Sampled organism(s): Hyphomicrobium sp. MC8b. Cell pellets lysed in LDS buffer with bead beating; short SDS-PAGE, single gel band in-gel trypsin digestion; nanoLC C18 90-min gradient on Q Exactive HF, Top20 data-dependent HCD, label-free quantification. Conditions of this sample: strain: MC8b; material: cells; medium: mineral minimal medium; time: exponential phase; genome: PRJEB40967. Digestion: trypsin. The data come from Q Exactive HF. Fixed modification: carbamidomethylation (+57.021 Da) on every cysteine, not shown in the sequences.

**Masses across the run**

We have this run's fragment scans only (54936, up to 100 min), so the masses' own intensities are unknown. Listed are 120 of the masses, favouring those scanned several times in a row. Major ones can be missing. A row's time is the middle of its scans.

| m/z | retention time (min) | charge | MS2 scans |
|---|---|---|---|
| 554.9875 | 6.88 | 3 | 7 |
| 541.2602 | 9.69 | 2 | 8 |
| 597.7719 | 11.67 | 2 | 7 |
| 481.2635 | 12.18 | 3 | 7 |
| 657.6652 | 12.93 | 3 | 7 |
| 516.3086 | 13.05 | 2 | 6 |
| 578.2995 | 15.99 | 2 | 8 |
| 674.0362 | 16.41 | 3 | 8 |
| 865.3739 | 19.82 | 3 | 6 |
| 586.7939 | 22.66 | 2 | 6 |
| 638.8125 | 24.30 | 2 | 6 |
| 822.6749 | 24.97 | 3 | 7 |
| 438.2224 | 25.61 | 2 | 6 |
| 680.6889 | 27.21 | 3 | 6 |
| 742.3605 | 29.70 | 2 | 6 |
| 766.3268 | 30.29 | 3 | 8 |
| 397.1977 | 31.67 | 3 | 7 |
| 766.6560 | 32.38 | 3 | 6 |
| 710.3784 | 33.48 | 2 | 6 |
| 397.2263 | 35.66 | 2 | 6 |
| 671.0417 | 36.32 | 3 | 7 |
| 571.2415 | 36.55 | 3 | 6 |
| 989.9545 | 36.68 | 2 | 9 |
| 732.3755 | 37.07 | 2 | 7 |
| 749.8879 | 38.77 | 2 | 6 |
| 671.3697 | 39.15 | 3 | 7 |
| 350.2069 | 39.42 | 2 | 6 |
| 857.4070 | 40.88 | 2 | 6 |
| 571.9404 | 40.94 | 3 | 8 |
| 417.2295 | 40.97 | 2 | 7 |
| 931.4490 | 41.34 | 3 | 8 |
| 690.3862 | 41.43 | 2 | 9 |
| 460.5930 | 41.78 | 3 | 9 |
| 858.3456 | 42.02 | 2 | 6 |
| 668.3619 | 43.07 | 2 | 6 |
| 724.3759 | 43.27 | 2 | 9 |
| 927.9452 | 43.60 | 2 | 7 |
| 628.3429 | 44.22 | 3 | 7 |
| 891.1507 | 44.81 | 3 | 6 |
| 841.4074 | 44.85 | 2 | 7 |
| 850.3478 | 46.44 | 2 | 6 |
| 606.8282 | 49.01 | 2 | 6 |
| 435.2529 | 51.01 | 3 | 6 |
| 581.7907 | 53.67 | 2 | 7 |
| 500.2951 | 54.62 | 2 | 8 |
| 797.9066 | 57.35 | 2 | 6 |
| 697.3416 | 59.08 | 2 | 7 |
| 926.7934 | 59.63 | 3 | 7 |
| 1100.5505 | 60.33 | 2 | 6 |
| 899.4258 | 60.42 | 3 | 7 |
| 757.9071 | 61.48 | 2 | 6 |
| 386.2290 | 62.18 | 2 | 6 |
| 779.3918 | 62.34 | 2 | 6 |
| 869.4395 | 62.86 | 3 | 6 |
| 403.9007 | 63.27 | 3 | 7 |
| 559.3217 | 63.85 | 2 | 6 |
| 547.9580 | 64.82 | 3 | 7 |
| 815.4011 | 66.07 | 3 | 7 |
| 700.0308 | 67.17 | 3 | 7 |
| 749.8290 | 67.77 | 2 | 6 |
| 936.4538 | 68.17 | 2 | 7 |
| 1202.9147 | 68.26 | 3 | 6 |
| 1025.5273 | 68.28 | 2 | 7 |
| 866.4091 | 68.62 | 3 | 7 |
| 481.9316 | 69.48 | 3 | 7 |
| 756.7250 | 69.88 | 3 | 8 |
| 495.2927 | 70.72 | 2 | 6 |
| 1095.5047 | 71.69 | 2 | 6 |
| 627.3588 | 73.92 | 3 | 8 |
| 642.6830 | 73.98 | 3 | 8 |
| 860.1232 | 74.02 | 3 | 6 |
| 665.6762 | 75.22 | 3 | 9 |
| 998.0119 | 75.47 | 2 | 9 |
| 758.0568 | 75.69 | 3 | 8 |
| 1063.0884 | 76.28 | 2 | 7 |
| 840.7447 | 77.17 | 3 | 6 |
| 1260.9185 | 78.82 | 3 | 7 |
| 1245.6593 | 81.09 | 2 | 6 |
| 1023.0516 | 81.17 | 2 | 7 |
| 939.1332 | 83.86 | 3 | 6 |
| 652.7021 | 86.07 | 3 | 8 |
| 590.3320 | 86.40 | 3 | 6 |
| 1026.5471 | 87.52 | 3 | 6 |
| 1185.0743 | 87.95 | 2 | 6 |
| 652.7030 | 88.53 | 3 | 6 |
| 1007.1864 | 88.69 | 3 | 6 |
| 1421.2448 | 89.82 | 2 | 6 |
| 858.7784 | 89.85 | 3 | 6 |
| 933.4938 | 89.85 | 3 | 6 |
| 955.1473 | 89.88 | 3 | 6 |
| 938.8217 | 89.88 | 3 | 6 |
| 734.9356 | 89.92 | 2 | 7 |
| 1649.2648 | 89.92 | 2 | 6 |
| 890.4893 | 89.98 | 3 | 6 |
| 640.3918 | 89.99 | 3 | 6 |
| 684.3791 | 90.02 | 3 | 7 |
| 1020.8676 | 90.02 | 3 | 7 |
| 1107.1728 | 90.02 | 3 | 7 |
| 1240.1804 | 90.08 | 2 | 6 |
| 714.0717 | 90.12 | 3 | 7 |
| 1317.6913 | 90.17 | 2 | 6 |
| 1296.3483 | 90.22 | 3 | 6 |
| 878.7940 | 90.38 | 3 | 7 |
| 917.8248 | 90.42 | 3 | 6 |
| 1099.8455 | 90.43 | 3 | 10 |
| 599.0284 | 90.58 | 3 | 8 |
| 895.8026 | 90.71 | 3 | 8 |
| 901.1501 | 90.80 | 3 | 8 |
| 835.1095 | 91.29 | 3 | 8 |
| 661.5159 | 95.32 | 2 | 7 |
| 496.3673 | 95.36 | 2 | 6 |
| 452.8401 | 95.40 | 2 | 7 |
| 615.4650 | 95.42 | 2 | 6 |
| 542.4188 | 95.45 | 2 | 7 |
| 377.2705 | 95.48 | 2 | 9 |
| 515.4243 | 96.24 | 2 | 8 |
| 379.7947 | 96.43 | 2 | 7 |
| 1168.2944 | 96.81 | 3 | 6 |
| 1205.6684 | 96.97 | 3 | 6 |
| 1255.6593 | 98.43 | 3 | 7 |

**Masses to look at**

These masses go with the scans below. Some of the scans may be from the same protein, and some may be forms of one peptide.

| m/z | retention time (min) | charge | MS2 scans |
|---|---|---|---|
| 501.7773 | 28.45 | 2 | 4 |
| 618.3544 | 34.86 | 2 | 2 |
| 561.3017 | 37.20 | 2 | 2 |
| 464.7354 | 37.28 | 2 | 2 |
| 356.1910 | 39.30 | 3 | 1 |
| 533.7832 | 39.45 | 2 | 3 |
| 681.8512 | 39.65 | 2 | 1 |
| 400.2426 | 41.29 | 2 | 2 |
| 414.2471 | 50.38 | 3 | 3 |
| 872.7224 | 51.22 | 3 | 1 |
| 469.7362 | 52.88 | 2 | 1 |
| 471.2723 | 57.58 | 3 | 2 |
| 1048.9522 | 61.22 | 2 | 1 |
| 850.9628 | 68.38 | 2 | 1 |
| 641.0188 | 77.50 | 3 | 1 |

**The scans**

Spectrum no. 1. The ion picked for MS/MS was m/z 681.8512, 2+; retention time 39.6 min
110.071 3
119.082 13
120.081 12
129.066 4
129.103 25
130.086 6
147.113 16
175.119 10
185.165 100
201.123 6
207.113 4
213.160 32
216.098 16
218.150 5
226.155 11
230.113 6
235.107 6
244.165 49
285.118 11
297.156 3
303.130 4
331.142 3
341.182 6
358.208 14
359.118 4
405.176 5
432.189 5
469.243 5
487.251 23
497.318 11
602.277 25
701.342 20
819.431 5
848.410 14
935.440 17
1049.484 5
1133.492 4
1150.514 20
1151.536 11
Best match: IVTNSFLDDNPK (high, 99%)
Peak labels:
* 147.113 = y1
* 244.165 = y2
* 358.208 = y3
* 701.342 = y6
* 848.410 = y7
* 935.440 = y8
* 1049.484 = y9
* 213.160 = b2
* 129.103 = y1-H2O
* 130.086 = y1-NH3
* 226.155 = y2-H2O
* 341.182 = y3-NH3
* 1133.492 = y10-NH3
* 185.165 = a2
* 201.123 = internal VT
* 207.113 = internal SF-CO
* 216.098 = internal TN
* 235.107 = internal SF
* 285.118 = internal TNS-H2O
* 303.130 = internal TNS
* 120.081 = imm. F

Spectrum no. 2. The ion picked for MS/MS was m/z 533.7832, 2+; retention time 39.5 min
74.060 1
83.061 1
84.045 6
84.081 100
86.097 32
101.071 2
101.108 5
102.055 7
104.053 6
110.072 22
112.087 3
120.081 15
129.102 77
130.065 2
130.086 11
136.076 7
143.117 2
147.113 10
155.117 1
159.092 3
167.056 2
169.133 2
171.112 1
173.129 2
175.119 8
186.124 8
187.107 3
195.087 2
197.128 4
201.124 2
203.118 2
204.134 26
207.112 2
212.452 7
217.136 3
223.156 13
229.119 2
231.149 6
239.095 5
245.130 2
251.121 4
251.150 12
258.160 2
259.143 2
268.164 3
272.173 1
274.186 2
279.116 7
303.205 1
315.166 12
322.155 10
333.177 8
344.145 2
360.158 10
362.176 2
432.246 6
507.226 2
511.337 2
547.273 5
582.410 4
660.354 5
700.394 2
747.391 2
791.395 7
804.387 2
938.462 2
Best match: KFMIDVEGK (high, 99%)
Peak labels:
* 147.113 = y1
* 204.134 = y2
* 333.177 = y3
* 432.246 = y4
* 547.273 = y5
* 660.354 = y6
* 791.395 = y7
* 938.462 = y8
* 129.102 = y1-H2O
* 130.086 = y1-NH3
* 186.124 = y2-H2O
* 187.107 = y2-NH3
* 315.166 = y3-H2O
* 258.160 = b2-H2O
* 259.143 = b2-NH3
* 101.108 = a1
* 344.145 = internal DVE
* 360.158 = internal MID
* 507.226 = internal FMID
* 84.045 = imm. E-H2O
* 84.081 = imm. K-NH3
* 86.097 = imm. L/I
* 102.055 = imm. E
* 104.053 = imm. M
* 120.081 = imm. F

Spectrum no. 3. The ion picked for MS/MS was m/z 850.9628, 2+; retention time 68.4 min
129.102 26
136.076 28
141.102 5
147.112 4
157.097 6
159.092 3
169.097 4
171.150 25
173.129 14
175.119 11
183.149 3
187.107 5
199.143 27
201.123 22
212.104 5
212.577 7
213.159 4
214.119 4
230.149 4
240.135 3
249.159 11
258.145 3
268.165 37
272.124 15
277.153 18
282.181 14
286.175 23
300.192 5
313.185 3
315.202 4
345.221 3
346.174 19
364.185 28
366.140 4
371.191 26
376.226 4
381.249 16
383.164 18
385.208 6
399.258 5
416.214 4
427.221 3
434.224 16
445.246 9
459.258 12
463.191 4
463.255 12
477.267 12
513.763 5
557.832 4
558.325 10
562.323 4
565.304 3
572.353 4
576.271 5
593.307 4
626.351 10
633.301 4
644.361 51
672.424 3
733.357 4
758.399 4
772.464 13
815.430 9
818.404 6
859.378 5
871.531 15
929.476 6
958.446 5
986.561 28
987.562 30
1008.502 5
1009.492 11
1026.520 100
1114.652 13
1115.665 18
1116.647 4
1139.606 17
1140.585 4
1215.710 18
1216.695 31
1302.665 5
Best match: VVSLYLPNGNPIGTEK (high, 99%)
Peak labels:
* 147.112 = y1
* 434.224 = y4
* 644.361 = y6
* 758.399 = y7
* 815.430 = y8
* 929.476 = y9
* 1026.520 = y10
* 513.763 = y10²⁺
* 1139.606 = y11
* 1302.665 = y12
* 199.143 = b2
* 286.175 = b3
* 399.258 = b4
* 562.323 = b5
* 772.464 = b7
* 129.102 = y1-H2O
* 258.145 = y2-H2O
* 416.214 = y4-H2O
* 626.351 = y6-H2O
* 1008.502 = y10-H2O
* 1009.492 = y10-NH3
* 268.165 = b3-H2O
* 381.249 = b4-H2O
* 171.150 = a2
* 169.097 = internal VS-H2O
* 173.129 = internal SL-CO
* 187.107 = internal VS
* 201.123 = internal SL
* 212.104 = internal PN
* 249.159 = internal LY-CO
* 277.153 = internal LY
* 282.181 = internal VSL-H2O
* 300.192 = internal VSL
* 346.174 = internal SLY-H2O
* 364.185 = internal SLY
* 383.164 = internal PNGN
* 463.255 = internal VSLY
* 477.267 = internal SLYL
* 593.307 = internal PNGNPI
* 136.076 = imm. Y

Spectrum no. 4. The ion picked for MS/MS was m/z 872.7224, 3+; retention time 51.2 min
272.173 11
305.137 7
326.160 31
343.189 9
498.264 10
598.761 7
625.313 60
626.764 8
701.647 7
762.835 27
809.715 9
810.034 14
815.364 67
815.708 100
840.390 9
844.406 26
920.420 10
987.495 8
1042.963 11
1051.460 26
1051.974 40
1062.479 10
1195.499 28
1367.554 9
Best match: GDWRPEVHDCDGLSMWTGRGER (low, 60%); or none of these (low, 40%)
Peak labels:
* 625.313 = y11²⁺
* 762.835 = y13²⁺
* 1051.460 = y18²⁺
* 840.390 = b7
* 626.764 = b10²⁺
* 1367.554 = b11
* 844.406 = y7-NH3
* 1062.479 = y9-NH3
* 1042.963 = y18-NH3²⁺

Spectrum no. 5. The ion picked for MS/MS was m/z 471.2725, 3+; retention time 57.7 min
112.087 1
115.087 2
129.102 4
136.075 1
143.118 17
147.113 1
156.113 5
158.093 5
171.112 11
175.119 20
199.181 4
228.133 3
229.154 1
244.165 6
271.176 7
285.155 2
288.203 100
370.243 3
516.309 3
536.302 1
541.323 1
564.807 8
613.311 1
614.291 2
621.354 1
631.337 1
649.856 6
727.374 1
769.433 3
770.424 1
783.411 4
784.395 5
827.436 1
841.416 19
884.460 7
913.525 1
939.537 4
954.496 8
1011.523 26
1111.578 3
Best match: IGLGGLGGRDLDLR (high, 99%)
Peak labels:
* 175.119 = y1
* 288.203 = y2
* 516.309 = y4
* 631.337 = y5
* 536.302 = y10²⁺
* 564.807 = y11²⁺
* 621.354 = y12²⁺
* 649.856 = y13²⁺
* 171.112 = b2
* 158.093 = y1-NH3
* 271.176 = y2-NH3
* 769.433 = y6-H2O
* 770.424 = y6-NH3
* 827.436 = y7-NH3
* 884.460 = y8-NH3
* 1111.578 = y11-NH3
* 143.118 = a2
* 228.133 = internal GLG
* 285.155 = internal GLGG
* 112.087 = imm. R-NH3

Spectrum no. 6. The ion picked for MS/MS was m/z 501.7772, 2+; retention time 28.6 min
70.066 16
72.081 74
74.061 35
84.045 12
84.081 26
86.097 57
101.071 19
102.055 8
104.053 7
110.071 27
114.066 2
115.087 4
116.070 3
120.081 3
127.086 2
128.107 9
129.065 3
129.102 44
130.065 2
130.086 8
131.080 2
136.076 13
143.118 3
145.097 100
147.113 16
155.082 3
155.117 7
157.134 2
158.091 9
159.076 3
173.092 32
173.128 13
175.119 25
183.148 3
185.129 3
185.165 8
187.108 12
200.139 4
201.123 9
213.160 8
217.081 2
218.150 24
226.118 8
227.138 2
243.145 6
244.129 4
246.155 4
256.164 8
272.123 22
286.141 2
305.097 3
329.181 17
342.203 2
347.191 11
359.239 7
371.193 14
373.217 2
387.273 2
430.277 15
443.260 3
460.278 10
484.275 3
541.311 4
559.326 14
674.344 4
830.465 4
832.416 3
Best match: unidentified

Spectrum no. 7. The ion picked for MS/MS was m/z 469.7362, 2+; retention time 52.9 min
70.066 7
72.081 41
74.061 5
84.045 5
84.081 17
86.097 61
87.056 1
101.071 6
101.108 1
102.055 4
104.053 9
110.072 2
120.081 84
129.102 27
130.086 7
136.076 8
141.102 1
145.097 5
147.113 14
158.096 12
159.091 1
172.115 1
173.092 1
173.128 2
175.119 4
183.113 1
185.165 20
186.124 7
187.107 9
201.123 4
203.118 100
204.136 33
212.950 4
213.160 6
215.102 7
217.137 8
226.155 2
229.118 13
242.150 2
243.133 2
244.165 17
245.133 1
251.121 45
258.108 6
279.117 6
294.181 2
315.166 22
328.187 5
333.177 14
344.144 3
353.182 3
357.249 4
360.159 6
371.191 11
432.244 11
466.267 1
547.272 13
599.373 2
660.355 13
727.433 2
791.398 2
Compared with scan 2, the neutral mass is about 128.09 Da lighter. Recurring here: scan 2's y1, y2, y3, y4, y5, y6 and y7.
Best match: FMIDVEGK (high, 99%)
Peak labels:
* 147.113 = y1
* 204.136 = y2
* 333.177 = y3
* 432.244 = y4
* 547.272 = y5
* 660.355 = y6
* 791.398 = y7
* 279.117 = b2
* 129.102 = y1-H2O
* 130.086 = y1-NH3
* 186.124 = y2-H2O
* 187.107 = y2-NH3
* 315.166 = y3-H2O
* 251.121 = a2
* 201.123 = internal ID-CO
* 215.102 = internal DV
* 217.137 = internal MI-CO
* 229.118 = internal ID
* 245.133 = internal MI
* 328.187 = internal IDV
* 344.144 = internal DVE
* 360.159 = internal MID
* 72.081 = imm. V
* 84.045 = imm. E-H2O
* 84.081 = imm. K-NH3
* 86.097 = imm. L/I
* 101.108 = imm. K
* 102.055 = imm. E
* 104.053 = imm. M
* 120.081 = imm. F

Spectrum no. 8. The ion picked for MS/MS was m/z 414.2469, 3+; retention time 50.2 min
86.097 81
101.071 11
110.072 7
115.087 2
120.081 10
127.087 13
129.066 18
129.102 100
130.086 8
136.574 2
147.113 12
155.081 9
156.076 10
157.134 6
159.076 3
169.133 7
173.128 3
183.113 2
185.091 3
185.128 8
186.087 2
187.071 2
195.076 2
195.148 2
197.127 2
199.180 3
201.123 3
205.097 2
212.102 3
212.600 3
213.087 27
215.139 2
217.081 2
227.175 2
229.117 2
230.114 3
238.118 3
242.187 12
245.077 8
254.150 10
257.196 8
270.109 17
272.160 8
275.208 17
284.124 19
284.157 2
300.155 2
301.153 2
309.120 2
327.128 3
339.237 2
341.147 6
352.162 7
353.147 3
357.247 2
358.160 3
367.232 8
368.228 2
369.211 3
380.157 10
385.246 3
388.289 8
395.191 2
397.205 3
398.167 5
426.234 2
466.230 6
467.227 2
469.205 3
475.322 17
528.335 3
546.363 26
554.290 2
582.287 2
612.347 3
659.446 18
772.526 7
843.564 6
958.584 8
Best match: AGGPDALIASLKK (high, 99%)
Peak labels:
* 147.113 = y1
* 275.208 = y2
* 388.289 = y3
* 475.322 = y4
* 546.363 = y5
* 659.446 = y6
* 772.526 = y7
* 843.564 = y8
* 958.584 = y9
* 528.335 = y10²⁺
* 129.066 = b2
* 186.087 = b3
* 398.167 = b5
* 469.205 = b6
* 582.287 = b7
* 129.102 = y1-H2O
* 130.086 = y1-NH3
* 257.196 = y2-H2O
* 380.157 = b5-H2O
* 101.071 = a2
* 554.290 = a7
* 212.102 = internal GGP
* 254.150 = internal IAS-H2O
* 270.109 = internal GPD
* 272.160 = internal IAS
* 284.124 = internal PDA
* 300.155 = internal DAL
* 327.128 = internal GGPD
* 341.147 = internal GPDA
* 385.246 = internal LIAS
* 397.205 = internal PDAL
* 86.097 = imm. L/I

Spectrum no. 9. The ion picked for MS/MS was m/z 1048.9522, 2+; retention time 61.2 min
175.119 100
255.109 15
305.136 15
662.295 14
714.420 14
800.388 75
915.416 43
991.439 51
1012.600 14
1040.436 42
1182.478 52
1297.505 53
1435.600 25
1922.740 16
Best match: DRNFENYQDDSLFYDR (fairly high, 90%)
Peak labels:
* 175.119 = y1
* 800.388 = y6
* 915.416 = y7
* 1435.600 = y11
* 991.439 = y15²⁺
* 662.295 = b5
* 1182.478 = b9
* 1297.505 = b10
* 255.109 = b2-NH3
* 1040.436 = precursor-NH3²⁺

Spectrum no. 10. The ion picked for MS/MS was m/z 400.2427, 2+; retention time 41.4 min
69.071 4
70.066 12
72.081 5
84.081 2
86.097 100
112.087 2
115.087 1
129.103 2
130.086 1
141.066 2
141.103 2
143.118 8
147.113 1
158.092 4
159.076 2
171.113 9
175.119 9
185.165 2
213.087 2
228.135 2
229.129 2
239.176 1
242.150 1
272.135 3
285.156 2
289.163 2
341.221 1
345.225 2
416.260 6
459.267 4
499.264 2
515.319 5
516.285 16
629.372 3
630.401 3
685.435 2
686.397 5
Best match: IGLGGLGGR (high, 99%)
Peak labels:
* 175.119 = y1
* 289.163 = y3
* 459.267 = y5
* 516.285 = y6
* 629.372 = y7
* 686.397 = y8
* 171.113 = b2
* 341.221 = b4
* 158.092 = y1-NH3
* 272.135 = y3-NH3
* 499.264 = y6-NH3
* 143.118 = a2
* 228.135 = internal GLG
* 285.156 = internal GLGG
* 86.097 = imm. L/I
* 112.087 = imm. R-NH3

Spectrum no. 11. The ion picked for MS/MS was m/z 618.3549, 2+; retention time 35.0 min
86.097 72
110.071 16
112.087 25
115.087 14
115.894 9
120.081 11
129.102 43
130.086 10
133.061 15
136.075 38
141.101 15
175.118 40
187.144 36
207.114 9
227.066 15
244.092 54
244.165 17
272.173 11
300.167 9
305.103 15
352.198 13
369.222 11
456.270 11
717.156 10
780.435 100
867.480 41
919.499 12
Best match: IWRPLSNPPR (high, 99%)
Peak labels:
* 175.118 = y1
* 272.173 = y2
* 369.222 = y3
* 780.435 = y7
* 300.167 = b2
* 456.270 = b3
* 867.480 = b7
* 352.198 = y3-NH3
* 919.499 = y8-NH3
* 86.097 = imm. L/I
* 112.087 = imm. R-NH3

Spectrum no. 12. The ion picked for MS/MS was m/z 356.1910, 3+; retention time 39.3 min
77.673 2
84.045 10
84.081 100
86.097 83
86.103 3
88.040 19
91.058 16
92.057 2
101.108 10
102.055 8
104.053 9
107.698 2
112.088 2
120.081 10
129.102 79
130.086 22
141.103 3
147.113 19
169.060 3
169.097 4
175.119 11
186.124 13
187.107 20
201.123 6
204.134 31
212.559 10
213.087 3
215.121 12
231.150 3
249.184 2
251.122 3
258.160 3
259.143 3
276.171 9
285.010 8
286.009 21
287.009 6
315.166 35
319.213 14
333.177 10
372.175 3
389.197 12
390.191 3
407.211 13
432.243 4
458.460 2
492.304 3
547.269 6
The same neutral mass as scan 2, in a different charge state and at about the same time. Recurring here: scan 2's y1, y2, y3, y4 and y5.
Best match: KFMIDVEGK (high, 99%)
Peak labels:
* 147.113 = y1
* 204.134 = y2
* 333.177 = y3
* 432.243 = y4
* 547.269 = y5
* 276.171 = b2
* 407.211 = b3
* 129.102 = y1-H2O
* 130.086 = y1-NH3
* 186.124 = y2-H2O
* 187.107 = y2-NH3
* 315.166 = y3-H2O
* 258.160 = b2-H2O
* 259.143 = b2-NH3
* 389.197 = b3-H2O
* 101.108 = a1
* 84.045 = imm. E-H2O
* 84.081 = imm. K-NH3
* 86.097 = imm. L/I
* 88.040 = imm. D
* 102.055 = imm. E
* 104.053 = imm. M
* 120.081 = imm. F

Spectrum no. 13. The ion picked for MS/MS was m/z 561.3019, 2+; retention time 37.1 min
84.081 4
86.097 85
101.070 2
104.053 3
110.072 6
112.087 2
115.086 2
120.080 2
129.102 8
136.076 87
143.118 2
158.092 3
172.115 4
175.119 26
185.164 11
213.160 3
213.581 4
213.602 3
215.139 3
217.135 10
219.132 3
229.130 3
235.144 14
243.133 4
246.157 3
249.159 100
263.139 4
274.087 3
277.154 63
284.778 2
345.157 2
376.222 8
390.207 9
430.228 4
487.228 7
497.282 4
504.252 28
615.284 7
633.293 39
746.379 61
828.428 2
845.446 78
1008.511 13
Best match: IYVLENGSAR (high, 99%)
Peak labels:
* 175.119 = y1
* 246.157 = y2
* 390.207 = y4
* 504.252 = y5
* 633.293 = y6
* 746.379 = y7
* 845.446 = y8
* 1008.511 = y9
* 277.154 = b2
* 376.222 = b3
* 158.092 = y1-NH3
* 229.130 = y2-NH3
* 487.228 = y5-NH3
* 615.284 = y6-H2O
* 828.428 = y8-NH3
* 249.159 = a2
* 185.164 = internal VL-CO
* 213.160 = internal VL
* 215.139 = internal LE-CO
* 235.144 = internal YV-CO
* 243.133 = internal LE
* 263.139 = internal YV
* 86.097 = imm. L/I
* 112.087 = imm. R-NH3
* 136.076 = imm. Y

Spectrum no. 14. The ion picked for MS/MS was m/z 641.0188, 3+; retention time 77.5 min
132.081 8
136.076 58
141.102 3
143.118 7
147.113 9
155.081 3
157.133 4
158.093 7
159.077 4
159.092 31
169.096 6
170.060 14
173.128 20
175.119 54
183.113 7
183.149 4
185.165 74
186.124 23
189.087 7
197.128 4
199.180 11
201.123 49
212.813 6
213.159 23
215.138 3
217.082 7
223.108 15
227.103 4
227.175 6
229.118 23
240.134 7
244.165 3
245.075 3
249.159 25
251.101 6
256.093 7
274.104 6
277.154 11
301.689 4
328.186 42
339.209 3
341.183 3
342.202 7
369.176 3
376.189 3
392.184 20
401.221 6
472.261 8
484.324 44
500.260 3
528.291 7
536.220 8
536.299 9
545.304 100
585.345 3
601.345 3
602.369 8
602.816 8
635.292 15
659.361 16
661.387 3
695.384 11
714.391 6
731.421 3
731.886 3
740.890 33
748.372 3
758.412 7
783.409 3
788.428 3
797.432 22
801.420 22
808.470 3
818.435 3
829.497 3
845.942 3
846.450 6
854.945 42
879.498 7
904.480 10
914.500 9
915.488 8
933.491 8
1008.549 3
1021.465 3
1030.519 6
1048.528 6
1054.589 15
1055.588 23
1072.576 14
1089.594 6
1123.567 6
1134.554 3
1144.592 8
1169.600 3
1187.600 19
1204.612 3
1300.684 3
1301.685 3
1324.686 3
Best match: no confident match

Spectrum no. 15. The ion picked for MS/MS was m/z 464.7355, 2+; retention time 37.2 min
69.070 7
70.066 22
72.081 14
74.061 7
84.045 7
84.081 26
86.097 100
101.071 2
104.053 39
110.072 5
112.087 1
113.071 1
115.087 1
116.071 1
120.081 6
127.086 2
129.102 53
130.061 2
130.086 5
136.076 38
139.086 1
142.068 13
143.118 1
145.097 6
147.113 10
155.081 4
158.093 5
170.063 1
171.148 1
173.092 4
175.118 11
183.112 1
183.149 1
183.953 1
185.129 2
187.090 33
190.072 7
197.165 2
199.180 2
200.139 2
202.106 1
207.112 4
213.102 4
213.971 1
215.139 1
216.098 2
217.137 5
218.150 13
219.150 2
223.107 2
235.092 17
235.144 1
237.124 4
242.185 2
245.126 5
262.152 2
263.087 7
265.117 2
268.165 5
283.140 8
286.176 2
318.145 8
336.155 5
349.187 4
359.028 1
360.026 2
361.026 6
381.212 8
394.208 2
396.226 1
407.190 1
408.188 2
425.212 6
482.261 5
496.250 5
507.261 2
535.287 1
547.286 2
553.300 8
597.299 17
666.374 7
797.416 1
Best match: MMIATYAK (high, 99%)
Peak labels:
* 147.113 = y1
* 218.150 = y2
* 381.212 = y3
* 482.261 = y4
* 553.300 = y5
* 666.374 = y6
* 797.416 = y7
* 263.087 = b2
* 129.102 = y1-H2O
* 130.086 = y1-NH3
* 200.139 = y2-H2O
* 535.287 = y5-H2O
* 235.092 = a2
* 145.097 = internal AT-CO
* 155.081 = internal AT-H2O
* 173.092 = internal AT
* 185.129 = internal IA
* 237.124 = internal TY-CO
* 265.117 = internal TY
* 268.165 = internal IAT-H2O
* 286.176 = internal IAT
* 318.145 = internal ATY-H2O
* 336.155 = internal ATY
* 407.190 = internal ATYA
* 74.061 = imm. T
* 84.081 = imm. K-NH3
* 86.097 = imm. L/I
* 104.053 = imm. M
* 136.076 = imm. Y

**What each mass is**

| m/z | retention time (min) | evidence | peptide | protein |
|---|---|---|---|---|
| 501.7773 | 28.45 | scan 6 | not assigned | - |
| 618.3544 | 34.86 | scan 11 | IWRPLSNPPR | Glucans biosynthesis protein (A0A1I7MTW9) |
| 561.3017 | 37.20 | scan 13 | IYVLENGSAR | Glucans biosynthesis protein (A0A1I7MTW9) |
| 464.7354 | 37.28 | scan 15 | MMIATYAK | Phospholipid transport system substrate-binding protein (A0A1I7NKP6) |
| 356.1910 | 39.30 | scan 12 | KFMIDVEGK | Glucans biosynthesis protein (A0A1I7MTW9) |
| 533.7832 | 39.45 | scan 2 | KFMIDVEGK | Glucans biosynthesis protein (A0A1I7MTW9) |
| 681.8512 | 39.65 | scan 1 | IVTNSFLDDNPK | Glucans biosynthesis protein (A0A1I7MTW9) |
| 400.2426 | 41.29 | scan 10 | IGLGGLGGR | a variant or close relative of Glucans biosynthesis protein (A0A1I7MTW9) |
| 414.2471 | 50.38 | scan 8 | AGGPDALIASLKK | Phospholipid transport system substrate-binding protein (A0A1I7NKP6) |
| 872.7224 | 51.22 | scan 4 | GDWRPEVHDCDGLSMWTGRGER (uncertain) | Glucans biosynthesis protein (A0A1I7MTW9), if the peptide is right |
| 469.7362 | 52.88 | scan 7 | FMIDVEGK | Glucans biosynthesis protein (A0A1I7MTW9) |
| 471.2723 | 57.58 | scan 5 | IGLGGLGGRDLDLR | a variant or close relative of Glucans biosynthesis protein (A0A1I7MTW9) |
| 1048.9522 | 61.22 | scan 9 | DRNFENYQDDSLFYDR | Glucans biosynthesis protein (A0A1I7MTW9) |
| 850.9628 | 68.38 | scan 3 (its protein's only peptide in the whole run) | VVSLYLPNGNPIGTEK | Exodeoxyribonuclease III (N0BAK2) (rests on one peptide) |
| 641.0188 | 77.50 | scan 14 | not assigned | - |

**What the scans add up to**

- Scans 1, 2, 5, 7, 9, 10, 11, 12 and 13: 8 peptides of Glucans biosynthesis protein (SAMN04488557_0196, A0A1I7MTW9, Hyphomicrobium facile) or of its close relatives. Scan 4 may belong here too.
- Scans 8 and 15: 2 peptides of Phospholipid transport system substrate-binding protein (SAMN04488557_2535, A0A1I7NKP6, Hyphomicrobium facile). These scans cover residues 106-113 and 190-202 of its 211 residues.